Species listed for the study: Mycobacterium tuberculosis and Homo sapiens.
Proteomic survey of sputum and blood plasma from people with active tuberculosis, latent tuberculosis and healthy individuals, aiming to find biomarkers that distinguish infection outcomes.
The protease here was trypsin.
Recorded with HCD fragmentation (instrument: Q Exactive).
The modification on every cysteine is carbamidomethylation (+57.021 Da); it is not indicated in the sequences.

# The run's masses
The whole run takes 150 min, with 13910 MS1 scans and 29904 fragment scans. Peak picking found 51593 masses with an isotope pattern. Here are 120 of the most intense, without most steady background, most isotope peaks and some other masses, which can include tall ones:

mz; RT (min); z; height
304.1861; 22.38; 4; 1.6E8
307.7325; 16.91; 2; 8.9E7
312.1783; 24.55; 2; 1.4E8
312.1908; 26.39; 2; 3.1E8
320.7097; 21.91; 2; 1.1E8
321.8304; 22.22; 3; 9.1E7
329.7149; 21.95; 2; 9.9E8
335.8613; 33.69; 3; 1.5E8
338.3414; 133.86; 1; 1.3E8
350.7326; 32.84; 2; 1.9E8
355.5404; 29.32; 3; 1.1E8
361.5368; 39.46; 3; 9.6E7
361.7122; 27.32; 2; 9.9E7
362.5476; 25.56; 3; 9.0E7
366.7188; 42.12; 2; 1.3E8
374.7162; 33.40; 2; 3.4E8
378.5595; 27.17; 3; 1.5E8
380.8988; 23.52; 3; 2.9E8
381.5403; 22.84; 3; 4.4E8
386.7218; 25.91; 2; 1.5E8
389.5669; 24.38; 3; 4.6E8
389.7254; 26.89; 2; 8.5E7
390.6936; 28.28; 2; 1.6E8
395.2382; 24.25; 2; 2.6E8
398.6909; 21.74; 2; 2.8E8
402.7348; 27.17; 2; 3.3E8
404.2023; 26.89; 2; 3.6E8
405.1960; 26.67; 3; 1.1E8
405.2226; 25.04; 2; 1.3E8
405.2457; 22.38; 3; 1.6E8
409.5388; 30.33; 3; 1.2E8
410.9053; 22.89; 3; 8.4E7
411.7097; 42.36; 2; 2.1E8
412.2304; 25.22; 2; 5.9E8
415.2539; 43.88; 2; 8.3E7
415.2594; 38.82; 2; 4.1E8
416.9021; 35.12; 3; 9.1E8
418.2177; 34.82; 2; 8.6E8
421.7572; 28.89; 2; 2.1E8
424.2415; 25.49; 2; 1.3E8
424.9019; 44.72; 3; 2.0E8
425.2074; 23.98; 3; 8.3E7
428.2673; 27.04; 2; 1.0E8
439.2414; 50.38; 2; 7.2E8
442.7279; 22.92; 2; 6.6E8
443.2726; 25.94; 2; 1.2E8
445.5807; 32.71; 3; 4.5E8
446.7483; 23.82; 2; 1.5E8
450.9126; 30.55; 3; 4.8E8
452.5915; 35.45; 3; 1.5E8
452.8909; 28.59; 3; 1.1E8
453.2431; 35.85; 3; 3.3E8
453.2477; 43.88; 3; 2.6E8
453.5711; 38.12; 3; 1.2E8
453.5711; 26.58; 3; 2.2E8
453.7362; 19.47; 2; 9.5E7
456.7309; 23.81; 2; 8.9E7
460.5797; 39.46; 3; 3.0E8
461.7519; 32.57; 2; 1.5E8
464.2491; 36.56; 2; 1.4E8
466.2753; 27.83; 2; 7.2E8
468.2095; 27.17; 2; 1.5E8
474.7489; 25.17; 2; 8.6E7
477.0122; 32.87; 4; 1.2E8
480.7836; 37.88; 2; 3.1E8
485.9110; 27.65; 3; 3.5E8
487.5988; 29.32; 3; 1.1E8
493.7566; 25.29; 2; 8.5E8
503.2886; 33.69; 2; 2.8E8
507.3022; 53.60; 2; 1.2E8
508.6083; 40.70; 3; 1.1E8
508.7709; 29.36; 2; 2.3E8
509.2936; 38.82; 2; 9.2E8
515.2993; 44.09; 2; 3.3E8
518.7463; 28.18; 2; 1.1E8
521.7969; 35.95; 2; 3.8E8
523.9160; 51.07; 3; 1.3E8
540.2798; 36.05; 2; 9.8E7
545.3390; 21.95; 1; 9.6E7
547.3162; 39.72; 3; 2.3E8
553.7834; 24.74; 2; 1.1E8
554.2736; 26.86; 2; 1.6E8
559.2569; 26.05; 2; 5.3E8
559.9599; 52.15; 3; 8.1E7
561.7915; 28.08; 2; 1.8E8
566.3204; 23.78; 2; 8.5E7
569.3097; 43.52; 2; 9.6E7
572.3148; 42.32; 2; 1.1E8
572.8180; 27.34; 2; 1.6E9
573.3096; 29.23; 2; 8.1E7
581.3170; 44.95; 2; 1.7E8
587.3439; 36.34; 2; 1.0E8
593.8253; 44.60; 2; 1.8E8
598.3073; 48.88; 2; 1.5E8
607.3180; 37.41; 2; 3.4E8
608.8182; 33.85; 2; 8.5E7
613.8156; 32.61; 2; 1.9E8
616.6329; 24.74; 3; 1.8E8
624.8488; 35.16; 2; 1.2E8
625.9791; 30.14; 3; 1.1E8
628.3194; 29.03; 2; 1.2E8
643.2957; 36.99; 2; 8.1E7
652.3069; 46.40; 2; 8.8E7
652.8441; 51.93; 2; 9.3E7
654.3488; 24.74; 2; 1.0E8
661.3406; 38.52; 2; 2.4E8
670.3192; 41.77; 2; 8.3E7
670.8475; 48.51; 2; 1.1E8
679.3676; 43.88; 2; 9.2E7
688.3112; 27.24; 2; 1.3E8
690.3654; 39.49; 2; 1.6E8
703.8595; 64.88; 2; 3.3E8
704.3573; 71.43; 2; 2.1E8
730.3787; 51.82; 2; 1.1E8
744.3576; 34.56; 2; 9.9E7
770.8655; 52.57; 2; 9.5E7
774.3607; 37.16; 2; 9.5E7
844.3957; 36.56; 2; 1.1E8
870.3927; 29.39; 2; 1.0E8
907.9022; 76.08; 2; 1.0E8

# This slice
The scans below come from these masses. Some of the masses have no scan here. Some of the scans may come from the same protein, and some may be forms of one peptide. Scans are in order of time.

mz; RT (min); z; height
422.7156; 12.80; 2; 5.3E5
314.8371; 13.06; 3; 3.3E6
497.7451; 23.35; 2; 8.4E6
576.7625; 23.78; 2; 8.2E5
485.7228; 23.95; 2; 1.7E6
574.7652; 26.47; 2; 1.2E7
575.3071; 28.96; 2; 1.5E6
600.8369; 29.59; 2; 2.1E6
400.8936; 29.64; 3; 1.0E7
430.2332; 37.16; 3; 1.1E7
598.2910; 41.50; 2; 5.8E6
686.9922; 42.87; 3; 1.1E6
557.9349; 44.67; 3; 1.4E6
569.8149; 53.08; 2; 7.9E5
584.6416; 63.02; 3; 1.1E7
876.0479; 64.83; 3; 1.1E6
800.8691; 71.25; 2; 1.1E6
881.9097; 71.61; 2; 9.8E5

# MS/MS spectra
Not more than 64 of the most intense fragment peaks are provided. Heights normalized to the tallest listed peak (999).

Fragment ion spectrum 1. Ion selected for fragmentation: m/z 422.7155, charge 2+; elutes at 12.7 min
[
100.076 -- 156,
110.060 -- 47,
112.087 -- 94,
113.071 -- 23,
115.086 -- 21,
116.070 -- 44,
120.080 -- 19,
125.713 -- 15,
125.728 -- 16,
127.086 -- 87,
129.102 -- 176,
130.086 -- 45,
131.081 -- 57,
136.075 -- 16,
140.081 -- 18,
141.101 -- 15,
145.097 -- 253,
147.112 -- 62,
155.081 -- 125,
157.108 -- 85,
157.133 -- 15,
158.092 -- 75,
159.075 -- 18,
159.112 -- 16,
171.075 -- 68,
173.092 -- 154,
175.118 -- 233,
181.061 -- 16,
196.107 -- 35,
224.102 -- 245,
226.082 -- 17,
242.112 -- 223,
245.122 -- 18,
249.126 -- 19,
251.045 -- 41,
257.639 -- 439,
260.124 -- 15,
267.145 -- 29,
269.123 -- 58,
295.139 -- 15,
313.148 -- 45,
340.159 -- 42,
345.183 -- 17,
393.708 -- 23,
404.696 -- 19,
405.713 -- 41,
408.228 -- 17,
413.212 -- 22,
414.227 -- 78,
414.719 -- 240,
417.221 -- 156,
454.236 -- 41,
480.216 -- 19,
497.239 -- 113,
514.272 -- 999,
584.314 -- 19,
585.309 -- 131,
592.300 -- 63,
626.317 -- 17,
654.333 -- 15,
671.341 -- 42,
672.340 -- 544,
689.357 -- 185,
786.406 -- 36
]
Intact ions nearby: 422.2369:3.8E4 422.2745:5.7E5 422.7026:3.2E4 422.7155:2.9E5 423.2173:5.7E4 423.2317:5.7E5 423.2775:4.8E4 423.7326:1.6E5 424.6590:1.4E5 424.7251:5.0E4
Peptide candidates:
1. ATSAPGNAR [99%]
Ions assigned: 175.118: y1+; 417.221: y4+; 514.272: y5+; 257.639: y5++; 585.309: y6+; 672.340: y7+; 173.092: b2+; 260.124: b3+; 157.108: y1-H2O+; 158.092: y1-NH3+; 249.126: y5-NH3++; 654.333: y7-H2O+; 155.081: b2-H2O+; 242.112: b3-H2O+; 313.148: b4-H2O+; 145.097: a2+; 131.081: internal SA-CO; 159.075: internal SA; 269.123: internal PGN; 340.159: internal APGN; 112.087: imm R-NH3

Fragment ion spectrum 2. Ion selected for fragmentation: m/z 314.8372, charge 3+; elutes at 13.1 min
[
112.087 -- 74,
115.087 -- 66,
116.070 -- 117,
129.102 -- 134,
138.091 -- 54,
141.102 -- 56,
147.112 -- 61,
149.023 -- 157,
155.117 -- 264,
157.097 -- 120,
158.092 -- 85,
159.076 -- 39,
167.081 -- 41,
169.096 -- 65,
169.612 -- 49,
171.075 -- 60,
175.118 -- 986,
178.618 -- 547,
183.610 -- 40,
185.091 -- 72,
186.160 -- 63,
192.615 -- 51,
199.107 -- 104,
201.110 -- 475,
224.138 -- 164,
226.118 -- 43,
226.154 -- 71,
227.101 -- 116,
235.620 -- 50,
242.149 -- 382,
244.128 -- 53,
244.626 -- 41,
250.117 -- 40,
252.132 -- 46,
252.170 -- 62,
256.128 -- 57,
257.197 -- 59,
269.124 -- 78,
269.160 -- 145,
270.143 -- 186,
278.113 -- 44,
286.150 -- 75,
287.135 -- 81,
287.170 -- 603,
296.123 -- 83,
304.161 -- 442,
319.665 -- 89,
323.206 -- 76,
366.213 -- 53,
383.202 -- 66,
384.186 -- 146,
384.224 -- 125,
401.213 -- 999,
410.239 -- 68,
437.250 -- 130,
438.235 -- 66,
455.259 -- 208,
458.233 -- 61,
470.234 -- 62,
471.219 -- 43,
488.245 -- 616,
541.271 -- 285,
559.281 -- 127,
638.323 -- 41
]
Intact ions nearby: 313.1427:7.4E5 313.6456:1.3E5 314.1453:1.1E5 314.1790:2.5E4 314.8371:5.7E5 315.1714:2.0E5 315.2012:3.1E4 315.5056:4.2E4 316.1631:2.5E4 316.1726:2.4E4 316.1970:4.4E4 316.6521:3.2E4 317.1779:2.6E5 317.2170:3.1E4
Peptide candidates:
1. AAGALAEPSR [90%]
Ions assigned: 175.118: y1+; 488.245: y4+; 244.626: y4++; 559.281: y5+; 384.224: b5+; 455.259: b6+; 158.092: y1-NH3+; 470.234: y4-H2O+; 471.219: y4-NH3+; 235.620: y4-H2O++; 541.271: y5-H2O+; 366.213: b5-H2O+; 437.250: b6-H2O+; 115.087: a2+; 242.149: internal GAL; 112.087: imm R-NH3

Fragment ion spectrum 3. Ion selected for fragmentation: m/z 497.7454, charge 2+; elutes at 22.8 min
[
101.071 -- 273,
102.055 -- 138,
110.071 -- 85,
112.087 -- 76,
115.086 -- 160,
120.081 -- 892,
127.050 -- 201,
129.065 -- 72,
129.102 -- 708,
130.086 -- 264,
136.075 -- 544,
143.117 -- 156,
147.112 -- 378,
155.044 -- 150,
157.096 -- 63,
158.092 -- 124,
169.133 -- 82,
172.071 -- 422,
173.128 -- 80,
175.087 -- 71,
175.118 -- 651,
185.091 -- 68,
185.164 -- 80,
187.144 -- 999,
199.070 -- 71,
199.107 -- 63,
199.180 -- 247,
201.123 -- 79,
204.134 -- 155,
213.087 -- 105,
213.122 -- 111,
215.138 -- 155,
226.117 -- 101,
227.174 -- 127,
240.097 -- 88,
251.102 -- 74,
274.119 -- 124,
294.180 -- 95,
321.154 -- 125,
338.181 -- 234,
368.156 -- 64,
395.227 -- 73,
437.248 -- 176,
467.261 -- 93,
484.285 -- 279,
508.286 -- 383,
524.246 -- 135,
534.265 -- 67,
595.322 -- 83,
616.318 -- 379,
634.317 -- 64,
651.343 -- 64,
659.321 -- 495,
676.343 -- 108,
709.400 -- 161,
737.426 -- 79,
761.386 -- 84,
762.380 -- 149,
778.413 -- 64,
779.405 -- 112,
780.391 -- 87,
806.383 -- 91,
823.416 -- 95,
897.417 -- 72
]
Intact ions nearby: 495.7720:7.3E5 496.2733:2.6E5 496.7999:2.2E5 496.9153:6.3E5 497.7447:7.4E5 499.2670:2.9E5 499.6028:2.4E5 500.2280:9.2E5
Peptide candidates: unassigned

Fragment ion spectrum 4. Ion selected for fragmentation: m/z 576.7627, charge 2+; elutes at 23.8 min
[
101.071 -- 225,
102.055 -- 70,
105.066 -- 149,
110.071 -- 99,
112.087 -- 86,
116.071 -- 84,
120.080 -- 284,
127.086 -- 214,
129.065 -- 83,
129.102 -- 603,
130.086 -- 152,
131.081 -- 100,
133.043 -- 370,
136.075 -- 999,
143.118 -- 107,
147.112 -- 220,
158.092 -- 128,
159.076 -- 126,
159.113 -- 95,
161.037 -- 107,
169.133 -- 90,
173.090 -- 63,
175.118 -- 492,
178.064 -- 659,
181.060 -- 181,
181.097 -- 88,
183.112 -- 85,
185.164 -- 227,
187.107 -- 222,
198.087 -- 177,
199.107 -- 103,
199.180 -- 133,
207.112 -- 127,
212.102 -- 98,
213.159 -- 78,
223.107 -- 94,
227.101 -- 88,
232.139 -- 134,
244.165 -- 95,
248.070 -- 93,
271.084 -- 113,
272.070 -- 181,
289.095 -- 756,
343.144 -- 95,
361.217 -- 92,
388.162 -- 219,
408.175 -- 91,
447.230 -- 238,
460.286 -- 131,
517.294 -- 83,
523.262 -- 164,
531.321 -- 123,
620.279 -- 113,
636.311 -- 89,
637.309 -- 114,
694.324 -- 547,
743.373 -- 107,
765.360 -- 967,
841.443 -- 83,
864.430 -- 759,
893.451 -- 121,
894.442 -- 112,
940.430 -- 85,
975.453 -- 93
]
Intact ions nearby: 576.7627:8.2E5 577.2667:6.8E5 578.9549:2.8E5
Peptide candidates:
1. CQVAGW(kyn)GSQR [90%]
Ions assigned: 175.118: y1+; 447.230: y4+; 637.309: y5+; 694.324: y6+; 765.360: y7+; 864.430: y8+; 289.095: b2+; 388.162: b3+; 158.092: y1-NH3+; 620.279: y5-NH3+; 975.453: y9-NH3+; 271.084: b2-H2O+; 272.070: b2-NH3+; 133.043: a1+; 101.071: imm Q; 112.087: imm R-NH3

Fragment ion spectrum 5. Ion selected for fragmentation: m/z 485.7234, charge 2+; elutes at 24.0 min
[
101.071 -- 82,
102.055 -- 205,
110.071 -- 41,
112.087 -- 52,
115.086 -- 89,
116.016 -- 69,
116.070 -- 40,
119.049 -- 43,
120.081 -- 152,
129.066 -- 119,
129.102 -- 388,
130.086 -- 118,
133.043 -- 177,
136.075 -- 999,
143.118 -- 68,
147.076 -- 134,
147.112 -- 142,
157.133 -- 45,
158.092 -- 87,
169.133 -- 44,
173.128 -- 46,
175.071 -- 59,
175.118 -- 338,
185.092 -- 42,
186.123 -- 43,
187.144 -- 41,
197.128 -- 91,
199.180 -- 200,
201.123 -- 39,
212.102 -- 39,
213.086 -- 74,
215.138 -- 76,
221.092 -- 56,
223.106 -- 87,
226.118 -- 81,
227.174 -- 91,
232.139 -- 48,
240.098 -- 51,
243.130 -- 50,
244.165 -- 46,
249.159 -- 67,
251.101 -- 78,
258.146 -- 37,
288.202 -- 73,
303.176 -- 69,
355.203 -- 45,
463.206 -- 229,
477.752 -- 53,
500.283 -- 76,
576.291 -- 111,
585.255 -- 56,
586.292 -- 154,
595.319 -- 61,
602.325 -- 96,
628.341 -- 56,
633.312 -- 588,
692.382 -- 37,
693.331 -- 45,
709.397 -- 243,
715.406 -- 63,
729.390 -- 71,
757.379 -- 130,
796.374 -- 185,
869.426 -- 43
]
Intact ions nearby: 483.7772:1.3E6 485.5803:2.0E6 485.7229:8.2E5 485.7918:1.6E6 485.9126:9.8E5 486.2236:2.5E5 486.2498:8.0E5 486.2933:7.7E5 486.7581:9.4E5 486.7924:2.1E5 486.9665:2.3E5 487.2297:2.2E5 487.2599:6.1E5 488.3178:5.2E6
Peptide candidates:
1. SSYGLCAGR [99%]
Ions assigned: 175.118: y1+; 232.139: y2+; 303.176: y3+; 463.206: y4+; 576.291: y5+; 633.312: y6+; 796.374: y7+; 175.071: b2+; 158.092: y1-NH3+; 147.076: a2+; 112.087: imm R-NH3; 133.043: imm C(cam); 136.075: imm Y

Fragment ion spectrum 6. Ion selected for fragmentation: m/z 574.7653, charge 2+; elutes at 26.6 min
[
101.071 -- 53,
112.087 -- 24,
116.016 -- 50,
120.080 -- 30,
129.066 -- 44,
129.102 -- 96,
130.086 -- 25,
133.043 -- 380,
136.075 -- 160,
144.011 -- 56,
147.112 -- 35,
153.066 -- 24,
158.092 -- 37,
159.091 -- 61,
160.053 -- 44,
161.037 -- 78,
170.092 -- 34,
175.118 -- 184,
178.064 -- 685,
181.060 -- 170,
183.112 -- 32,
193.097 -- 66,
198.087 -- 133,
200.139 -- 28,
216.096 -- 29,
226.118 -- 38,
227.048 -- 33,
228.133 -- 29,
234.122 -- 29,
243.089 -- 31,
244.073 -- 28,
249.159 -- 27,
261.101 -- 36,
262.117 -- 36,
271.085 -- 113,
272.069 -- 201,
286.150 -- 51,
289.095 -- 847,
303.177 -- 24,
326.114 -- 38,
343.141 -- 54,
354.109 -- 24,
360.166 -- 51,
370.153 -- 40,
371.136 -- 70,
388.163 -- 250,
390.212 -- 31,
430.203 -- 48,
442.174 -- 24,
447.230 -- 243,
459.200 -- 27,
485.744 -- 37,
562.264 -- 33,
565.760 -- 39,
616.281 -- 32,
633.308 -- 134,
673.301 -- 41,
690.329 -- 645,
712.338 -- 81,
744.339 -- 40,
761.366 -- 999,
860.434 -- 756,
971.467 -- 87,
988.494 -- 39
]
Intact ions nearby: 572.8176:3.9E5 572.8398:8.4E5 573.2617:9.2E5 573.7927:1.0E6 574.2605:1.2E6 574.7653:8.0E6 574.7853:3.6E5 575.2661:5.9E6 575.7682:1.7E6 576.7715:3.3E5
Against scan 4, this peptide measures about 3.99 Da lighter. The peaks in common include that scan's b2+, b3+, y1+ and y4+. Moved by the same mass: scan 4's y5+ to 633.308, y6+ to 690.329, y7+ to 761.366, y8+ to 860.434.
Peptide candidates:
1. CQVAGWGSQR [99%]
Ions assigned: 175.118: y1+; 303.177: y2+; 390.212: y3+; 447.230: y4+; 633.308: y5+; 690.329: y6+; 761.366: y7+; 860.434: y8+; 988.494: y9+; 289.095: b2+; 388.163: b3+; 459.200: b4+; 158.092: y1-NH3+; 286.150: y2-NH3+; 430.203: y4-NH3+; 616.281: y5-NH3+; 673.301: y6-NH3+; 744.339: y7-NH3+; 971.467: y9-NH3+; 485.744: y9-H2O++; 271.085: b2-H2O+; 272.069: b2-NH3+; 370.153: b3-H2O+; 371.136: b3-NH3+; 442.174: b4-NH3+; 133.043: a1+; 261.101: a2+; 360.166: a3+; 565.760: p-H2O++; 129.066: internal AG; 198.087: internal SQ-H2O; 200.139: internal QV-CO; 216.096: internal SQ; 228.133: internal QV; 101.071: imm Q; 112.087: imm R-NH3; 159.091: imm W

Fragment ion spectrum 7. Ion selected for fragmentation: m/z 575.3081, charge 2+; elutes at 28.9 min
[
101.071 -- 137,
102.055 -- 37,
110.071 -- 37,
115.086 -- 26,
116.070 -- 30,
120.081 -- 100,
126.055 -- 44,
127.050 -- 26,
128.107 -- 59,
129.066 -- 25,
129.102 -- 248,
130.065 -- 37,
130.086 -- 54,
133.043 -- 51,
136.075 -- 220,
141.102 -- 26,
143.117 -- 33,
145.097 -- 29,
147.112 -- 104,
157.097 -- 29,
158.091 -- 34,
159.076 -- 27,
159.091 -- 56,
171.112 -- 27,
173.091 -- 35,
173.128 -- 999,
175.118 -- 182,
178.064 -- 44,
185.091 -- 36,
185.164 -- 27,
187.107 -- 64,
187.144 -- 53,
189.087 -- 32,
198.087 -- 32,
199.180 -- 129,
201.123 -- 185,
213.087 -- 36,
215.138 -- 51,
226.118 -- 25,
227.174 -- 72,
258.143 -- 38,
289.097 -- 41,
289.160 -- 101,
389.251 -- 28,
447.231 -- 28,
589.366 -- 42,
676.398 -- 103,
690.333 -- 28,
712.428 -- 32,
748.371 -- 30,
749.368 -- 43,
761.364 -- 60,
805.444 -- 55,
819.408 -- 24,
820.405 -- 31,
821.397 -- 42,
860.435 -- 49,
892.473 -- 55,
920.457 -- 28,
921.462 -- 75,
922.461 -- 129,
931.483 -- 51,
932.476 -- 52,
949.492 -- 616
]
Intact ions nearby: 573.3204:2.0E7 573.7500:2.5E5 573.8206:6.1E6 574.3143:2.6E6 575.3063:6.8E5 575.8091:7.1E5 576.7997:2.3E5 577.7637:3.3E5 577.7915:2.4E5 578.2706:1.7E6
Peptide candidates:
1. TVGSESSLTLR [99%]
Ions assigned: 175.118: y1+; 389.251: y3+; 589.366: y5+; 676.398: y6+; 805.444: y7+; 892.473: y8+; 949.492: y9+; 201.123: b2+; 258.143: b3+; 761.364: b8+; 158.091: y1-NH3+; 931.483: y9-H2O+; 173.128: a2+; 129.102: internal VG-CO; 157.097: internal VG; 187.144: internal LT-CO; 215.138: internal LT; 102.055: imm E

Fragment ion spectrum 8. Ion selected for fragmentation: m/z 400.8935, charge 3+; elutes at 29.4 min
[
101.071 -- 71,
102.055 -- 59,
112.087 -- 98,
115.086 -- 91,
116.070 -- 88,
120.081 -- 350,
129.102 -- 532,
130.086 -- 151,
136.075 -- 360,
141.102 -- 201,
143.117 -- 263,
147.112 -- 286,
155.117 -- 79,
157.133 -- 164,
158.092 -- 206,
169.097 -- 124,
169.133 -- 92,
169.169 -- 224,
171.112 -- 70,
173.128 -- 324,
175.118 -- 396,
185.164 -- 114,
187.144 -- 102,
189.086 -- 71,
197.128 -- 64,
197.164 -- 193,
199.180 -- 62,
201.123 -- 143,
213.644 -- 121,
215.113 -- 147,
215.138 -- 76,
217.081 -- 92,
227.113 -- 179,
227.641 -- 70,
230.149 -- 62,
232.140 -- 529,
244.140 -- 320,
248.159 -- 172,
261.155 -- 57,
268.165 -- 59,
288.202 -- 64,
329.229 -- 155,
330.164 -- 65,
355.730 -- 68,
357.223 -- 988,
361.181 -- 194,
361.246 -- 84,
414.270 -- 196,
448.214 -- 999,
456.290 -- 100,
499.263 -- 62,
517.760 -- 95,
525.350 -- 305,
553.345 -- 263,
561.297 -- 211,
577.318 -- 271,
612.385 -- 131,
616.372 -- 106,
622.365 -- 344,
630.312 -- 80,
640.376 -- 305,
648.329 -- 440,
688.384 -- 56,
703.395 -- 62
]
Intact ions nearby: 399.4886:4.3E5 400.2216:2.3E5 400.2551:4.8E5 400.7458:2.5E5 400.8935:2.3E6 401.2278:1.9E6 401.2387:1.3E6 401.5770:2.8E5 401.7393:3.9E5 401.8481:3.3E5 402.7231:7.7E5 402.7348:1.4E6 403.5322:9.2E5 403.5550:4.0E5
Peptide candidates:
1. SRLPVSLSEGR [99%]
Ions assigned: 175.118: y1+; 232.140: y2+; 361.181: y3+; 448.214: y4+; 561.297: y5+; 648.329: y6+; 244.140: b2+; 357.223: b3+; 227.641: b4++; 553.345: b5+; 640.376: b6+; 158.092: y1-NH3+; 215.113: y2-NH3+; 630.312: y6-H2O+; 227.113: b2-NH3+; 622.365: b6-H2O+; 329.229: a3+; 525.350: a5+; 612.385: a6+; 169.133: internal PV-CO; 173.128: internal SL-CO; 189.086: internal SE-CO; 197.128: internal PV; 201.123: internal SL; 217.081: internal SE; 330.164: internal LSE; 102.055: imm E; 112.087: imm R-NH3

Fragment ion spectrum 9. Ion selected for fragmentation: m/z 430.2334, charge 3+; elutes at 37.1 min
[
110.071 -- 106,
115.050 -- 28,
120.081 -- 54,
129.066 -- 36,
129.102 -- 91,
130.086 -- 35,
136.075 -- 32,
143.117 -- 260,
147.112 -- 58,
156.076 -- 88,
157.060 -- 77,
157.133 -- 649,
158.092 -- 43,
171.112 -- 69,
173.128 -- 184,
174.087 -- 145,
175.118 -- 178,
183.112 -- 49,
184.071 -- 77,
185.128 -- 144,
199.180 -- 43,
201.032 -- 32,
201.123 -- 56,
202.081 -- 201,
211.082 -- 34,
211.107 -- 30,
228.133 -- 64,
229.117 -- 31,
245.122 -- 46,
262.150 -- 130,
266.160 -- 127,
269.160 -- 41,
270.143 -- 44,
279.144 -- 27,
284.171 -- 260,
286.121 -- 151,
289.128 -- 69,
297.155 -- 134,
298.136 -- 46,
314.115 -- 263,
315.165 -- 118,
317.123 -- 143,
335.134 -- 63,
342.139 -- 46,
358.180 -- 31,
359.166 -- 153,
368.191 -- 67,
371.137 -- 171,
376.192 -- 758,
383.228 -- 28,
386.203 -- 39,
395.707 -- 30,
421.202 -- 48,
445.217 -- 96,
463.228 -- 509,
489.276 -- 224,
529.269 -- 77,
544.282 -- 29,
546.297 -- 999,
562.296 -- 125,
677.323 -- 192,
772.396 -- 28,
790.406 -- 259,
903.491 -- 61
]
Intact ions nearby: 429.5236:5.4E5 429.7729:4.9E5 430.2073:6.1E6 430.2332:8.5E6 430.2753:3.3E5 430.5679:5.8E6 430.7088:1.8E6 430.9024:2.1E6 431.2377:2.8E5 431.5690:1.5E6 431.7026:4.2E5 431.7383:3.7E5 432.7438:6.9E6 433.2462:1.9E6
Peptide candidates: no reliable match

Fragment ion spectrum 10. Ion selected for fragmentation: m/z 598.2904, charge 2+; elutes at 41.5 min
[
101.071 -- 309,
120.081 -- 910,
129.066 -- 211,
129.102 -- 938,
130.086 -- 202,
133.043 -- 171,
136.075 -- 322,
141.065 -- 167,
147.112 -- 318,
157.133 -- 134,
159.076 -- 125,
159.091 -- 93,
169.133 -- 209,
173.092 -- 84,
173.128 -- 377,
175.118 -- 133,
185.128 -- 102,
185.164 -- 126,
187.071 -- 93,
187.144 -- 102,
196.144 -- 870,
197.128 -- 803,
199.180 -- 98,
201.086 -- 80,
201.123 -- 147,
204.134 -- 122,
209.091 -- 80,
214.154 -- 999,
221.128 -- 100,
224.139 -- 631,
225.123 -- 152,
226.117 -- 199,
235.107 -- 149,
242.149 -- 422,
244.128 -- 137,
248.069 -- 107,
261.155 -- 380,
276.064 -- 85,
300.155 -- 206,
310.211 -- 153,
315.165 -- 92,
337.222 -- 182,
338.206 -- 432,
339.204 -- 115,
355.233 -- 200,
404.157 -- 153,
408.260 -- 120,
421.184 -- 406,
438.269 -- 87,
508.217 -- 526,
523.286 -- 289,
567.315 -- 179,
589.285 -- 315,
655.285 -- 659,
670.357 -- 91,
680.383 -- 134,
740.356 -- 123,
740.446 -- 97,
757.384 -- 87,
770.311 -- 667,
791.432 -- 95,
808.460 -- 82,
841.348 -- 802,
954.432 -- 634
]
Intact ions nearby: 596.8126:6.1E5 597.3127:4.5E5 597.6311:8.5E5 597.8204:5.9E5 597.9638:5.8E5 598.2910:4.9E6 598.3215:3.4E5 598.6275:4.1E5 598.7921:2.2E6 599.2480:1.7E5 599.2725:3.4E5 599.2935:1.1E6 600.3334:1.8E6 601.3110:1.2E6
Peptide candidates:
1. QLLADFSCNK [99%]
Ions assigned: 147.112: y1+; 261.155: y2+; 421.184: y3+; 508.217: y4+; 655.285: y5+; 770.311: y6+; 841.348: y7+; 954.432: y8+; 242.149: b2+; 355.233: b3+; 129.102: y1-H2O+; 130.086: y1-NH3+; 244.128: y2-NH3+; 404.157: y3-NH3+; 224.139: b2-H2O+; 225.123: b2-NH3+; 337.222: b3-H2O+; 338.206: b3-NH3+; 408.260: b4-H2O+; 523.286: b5-H2O+; 670.357: b6-H2O+; 757.384: b7-H2O+; 101.071: a1+; 214.154: a2+; 589.285: p-H2O++; 157.133: internal LA-CO; 159.076: internal AD-CO; 185.128: internal LA; 187.071: internal AD; 235.107: internal FS; 248.069: internal SC; 300.155: internal LAD; 120.081: imm F; 133.043: imm C(cam)

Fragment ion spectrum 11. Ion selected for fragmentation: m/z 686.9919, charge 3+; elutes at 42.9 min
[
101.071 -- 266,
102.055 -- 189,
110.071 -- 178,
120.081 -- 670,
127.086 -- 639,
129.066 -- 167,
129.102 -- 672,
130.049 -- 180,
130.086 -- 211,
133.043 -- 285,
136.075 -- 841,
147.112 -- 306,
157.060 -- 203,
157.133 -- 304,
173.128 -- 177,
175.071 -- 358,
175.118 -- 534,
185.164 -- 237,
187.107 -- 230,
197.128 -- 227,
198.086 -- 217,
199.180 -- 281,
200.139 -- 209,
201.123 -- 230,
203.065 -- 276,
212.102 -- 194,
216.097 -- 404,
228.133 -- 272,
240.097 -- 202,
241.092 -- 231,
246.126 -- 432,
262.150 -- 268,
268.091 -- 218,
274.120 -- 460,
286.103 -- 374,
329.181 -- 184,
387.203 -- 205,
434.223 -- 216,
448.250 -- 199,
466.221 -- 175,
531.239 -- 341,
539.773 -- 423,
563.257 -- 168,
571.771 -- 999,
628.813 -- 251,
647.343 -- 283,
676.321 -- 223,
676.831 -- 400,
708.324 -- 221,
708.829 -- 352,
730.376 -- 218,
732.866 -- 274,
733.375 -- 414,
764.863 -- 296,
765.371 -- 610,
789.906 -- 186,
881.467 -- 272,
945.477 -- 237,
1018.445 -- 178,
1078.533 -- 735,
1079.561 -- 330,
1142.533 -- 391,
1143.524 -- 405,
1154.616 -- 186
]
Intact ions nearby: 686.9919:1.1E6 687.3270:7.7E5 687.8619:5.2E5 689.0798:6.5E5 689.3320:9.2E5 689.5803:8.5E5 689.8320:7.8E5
Peptide candidates:
1. DSTNLLCLPNHM(ox)QASVSR [98%]
Ions assigned: 175.118: y1+; 262.150: y2+; 448.250: y4+; 647.343: y6+; 466.221: y8++; 1142.533: y10+; 571.771: y10++; 708.324: y12++; 764.863: y13++; 203.065: b2+; 531.239: b5+; 434.223: y8-CH4SO++; 1078.533: y10-CH4SO+; 539.773: y10-CH4SO++; 563.257: y10-NH3++; 732.866: y13-CH4SO++; 286.103: b3-H2O+; 175.071: a2+; 329.181: internal TNL; 387.203: internal LLC; 101.071: imm Q; 110.071: imm H; 133.043: imm C(cam); 708.829: y12++ isotope; 733.375: y13-CH4SO++ isotope

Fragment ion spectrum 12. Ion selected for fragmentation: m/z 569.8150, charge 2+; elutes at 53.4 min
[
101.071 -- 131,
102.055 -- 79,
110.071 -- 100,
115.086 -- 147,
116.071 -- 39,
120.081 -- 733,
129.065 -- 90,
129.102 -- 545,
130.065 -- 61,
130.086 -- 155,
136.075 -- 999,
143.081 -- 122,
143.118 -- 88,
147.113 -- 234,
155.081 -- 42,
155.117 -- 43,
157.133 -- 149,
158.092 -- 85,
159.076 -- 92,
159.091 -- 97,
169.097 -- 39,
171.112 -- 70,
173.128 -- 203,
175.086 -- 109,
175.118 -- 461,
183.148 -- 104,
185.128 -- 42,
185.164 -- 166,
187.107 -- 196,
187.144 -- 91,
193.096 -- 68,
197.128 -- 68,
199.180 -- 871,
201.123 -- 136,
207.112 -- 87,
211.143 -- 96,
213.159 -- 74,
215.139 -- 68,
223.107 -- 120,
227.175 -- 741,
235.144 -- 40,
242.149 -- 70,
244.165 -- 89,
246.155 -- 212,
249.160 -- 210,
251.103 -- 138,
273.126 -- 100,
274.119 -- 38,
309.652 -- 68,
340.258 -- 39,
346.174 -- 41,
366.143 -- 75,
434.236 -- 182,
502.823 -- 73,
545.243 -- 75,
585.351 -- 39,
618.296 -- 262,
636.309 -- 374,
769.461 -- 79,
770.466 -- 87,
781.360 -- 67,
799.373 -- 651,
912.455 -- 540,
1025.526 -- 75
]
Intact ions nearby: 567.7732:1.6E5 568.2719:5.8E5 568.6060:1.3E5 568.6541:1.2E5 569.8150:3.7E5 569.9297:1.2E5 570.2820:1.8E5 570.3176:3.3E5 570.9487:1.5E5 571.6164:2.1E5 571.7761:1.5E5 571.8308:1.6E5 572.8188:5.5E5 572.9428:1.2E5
Peptide candidates:
1. LLIYW(ox)ASTR [90%]
Ions assigned: 175.118: y1+; 434.236: y4+; 636.309: y5+; 799.373: y6+; 912.455: y7+; 227.175: b2+; 340.258: b3+; 158.092: y1-NH3+; 346.174: y3-NH3+; 618.296: y5-H2O+; 309.652: y5-H2O++; 781.360: y6-H2O+; 199.180: a2+; 159.076: internal AS; 274.119: internal W(ox)A; 366.143: internal YW(ox); 136.075: imm Y; 159.091: imm W

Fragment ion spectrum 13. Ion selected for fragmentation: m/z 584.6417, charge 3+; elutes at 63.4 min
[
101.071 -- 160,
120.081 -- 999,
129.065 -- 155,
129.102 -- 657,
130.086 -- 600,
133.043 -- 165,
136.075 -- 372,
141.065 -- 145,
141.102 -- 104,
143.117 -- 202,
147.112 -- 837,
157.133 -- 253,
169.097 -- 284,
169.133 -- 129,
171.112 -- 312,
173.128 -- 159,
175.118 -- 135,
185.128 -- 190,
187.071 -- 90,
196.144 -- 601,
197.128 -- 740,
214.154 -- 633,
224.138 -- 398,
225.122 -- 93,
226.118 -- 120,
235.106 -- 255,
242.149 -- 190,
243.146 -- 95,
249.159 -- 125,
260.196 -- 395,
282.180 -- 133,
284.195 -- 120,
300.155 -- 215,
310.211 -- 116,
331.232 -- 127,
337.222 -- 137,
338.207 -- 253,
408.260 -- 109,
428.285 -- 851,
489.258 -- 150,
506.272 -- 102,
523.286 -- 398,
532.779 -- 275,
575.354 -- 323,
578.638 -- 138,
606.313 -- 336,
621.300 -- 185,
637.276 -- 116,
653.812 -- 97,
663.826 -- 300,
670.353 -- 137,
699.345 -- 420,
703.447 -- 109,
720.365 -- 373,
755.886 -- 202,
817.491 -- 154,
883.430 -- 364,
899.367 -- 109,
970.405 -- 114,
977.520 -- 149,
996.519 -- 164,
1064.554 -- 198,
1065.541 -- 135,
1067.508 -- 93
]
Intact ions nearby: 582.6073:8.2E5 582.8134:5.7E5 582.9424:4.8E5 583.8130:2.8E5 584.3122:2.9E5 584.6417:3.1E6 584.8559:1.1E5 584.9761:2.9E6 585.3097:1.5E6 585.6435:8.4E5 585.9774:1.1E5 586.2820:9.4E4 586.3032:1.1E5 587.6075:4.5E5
Compared with scan 10, the neutral mass is about 556.34 Da heavier. The peaks in common include scan 10's b2+ and y1+. Shifted by that mass: scan 10's y2+ to 817.491 (y7+ here), y3+ to 977.520 (y8+ here), y4+ to 1064.554 (y9+ here).
Peptide candidates:
1. QLLADFSCNKFPAIK [99%]
Ions assigned: 147.112: y1+; 260.196: y2+; 331.232: y3+; 428.285: y4+; 575.354: y5+; 703.447: y6+; 817.491: y7+; 977.520: y8+; 1064.554: y9+; 532.779: y9++; 606.313: y10++; 663.826: y11++; 699.345: y12++; 755.886: y13++; 242.149: b2+; 129.102: y1-H2O+; 130.086: y1-NH3+; 224.138: b2-H2O+; 225.122: b2-NH3+; 337.222: b3-H2O+; 338.207: b3-NH3+; 408.260: b4-H2O+; 523.286: b5-H2O+; 670.353: b6-H2O+; 653.812: b11-H2O++; 101.071: a1+; 214.154: a2+; 578.638: p-H2O+++; 141.102: internal PA-CO; 157.133: internal LA-CO; 169.097: internal PA; 185.128: internal LA; 187.071: internal AD; 235.106: internal FS; 243.146: internal NK; 282.180: internal PAI; 300.155: internal LAD; 120.081: imm F; 133.043: imm C(cam)

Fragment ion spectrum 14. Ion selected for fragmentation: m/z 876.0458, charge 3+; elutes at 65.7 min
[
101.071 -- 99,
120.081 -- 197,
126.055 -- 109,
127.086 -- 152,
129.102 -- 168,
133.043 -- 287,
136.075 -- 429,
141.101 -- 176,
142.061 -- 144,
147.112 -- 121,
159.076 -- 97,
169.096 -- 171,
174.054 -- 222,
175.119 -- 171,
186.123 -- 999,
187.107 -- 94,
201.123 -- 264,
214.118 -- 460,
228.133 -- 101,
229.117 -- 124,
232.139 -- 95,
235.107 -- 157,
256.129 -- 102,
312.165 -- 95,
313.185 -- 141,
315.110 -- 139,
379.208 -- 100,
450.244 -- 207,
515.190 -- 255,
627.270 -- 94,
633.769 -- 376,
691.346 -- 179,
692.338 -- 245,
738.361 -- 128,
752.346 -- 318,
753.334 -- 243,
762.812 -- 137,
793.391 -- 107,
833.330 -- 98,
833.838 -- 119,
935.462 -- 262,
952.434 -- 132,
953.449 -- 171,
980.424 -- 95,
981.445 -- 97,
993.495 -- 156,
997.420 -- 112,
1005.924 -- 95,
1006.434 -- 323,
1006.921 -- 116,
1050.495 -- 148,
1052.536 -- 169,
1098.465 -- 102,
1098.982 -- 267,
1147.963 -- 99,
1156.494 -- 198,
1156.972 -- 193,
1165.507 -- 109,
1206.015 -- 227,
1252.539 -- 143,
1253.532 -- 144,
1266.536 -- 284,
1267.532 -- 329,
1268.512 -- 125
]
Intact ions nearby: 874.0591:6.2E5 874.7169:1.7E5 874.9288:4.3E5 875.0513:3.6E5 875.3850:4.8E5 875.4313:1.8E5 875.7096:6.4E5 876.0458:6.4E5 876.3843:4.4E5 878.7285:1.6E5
Peptide candidates: no peptide assigned

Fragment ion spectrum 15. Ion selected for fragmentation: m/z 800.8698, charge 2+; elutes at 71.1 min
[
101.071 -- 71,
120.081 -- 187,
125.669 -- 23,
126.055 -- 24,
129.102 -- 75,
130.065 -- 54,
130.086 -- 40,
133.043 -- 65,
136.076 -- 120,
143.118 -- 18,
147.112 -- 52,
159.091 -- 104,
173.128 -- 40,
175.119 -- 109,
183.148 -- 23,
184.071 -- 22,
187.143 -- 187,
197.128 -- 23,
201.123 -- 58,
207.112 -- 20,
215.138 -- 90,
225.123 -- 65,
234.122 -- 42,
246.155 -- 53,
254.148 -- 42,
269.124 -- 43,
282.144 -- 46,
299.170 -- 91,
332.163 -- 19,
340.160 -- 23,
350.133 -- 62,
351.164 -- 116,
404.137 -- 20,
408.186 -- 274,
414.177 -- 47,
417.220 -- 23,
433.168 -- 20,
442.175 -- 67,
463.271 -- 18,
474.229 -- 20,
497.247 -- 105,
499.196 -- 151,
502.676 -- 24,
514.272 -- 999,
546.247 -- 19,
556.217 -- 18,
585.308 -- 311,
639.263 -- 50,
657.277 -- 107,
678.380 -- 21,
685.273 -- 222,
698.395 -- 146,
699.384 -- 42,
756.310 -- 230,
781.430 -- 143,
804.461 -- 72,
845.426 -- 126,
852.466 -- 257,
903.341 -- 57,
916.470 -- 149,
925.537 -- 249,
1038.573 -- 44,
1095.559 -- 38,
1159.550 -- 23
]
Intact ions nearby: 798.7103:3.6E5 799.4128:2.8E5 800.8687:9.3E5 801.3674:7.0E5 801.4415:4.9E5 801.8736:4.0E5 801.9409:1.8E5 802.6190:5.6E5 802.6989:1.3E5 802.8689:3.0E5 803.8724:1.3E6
Peptide candidates:
1. (pyro)-QLGCGWAM(ox)LAPGNAR [99%]
Ions assigned: 175.119: y1+; 246.155: y2+; 417.220: y4+; 514.272: y5+; 585.308: y6+; 698.395: y7+; 845.426: y8+; 916.470: y9+; 225.123: b2+; 282.144: b3+; 442.175: b4+; 499.196: b5+; 685.273: b6+; 756.310: b7+; 903.341: b8+; 497.247: y5-NH3+; 781.430: y8-CH4SO+; 852.466: y9-CH4SO+; 1095.559: y11-CH4SO+; 207.112: b2-H2O+; 197.128: a2+; 254.148: a3+; 414.177: a4+; 657.277: a6+; 269.124: internal PGN; 332.163: internal AM(ox)L; 340.160: internal APGN; 404.137: internal CGW; 101.071: imm Q; 133.043: imm C(cam); 159.091: imm W

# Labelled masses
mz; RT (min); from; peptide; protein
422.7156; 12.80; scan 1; ATSAPGNAR; DMBT1
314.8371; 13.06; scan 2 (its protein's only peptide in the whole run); AAGALAEPSR; Uncharacterized protein (A0A655IMQ2) (rests on one peptide)
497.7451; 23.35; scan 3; unknown; -
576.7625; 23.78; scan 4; CQVAGW(kyn)GSQR; AZU1
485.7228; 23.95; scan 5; SSYGLCAGR; DMBT1
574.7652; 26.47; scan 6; CQVAGWGSQR; AZU1
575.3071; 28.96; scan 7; TVGSESSLTLR; DMBT1
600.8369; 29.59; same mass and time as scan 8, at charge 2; SRLPVSLSEGR; FCGBP
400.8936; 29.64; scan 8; SRLPVSLSEGR; FCGBP
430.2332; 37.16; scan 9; unknown; -
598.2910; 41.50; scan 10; QLLADFSCNK; TGM3
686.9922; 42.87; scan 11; DSTNLLCLPNHM(ox)QASVSR; DMBT1
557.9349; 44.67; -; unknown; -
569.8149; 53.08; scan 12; LLIYW(ox)ASTR; IGKV4-1
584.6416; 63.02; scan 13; QLLADFSCNKFPAIK; TGM3
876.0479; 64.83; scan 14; unknown; -
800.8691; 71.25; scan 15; (pyro)-QLGCGWAM(ox)LAPGNAR; DMBT1
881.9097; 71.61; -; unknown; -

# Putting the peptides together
- Scans 1, 5, 7, 11 and 15: 5 peptides of Scavenger receptor cysteine-rich domain-containing protein DMBT1 (DMBT1, Q9UGM3). These scans cover residues 409-417, 534-548, 724-734, 1890-1898 and 2121-2138 of its 2413 residues.
- Scans 10 and 13: 2 peptides of Protein-glutamine gamma-glutamyltransferase E (TGM3, Q08188). These scans cover residues 670-684 of its 693 residues.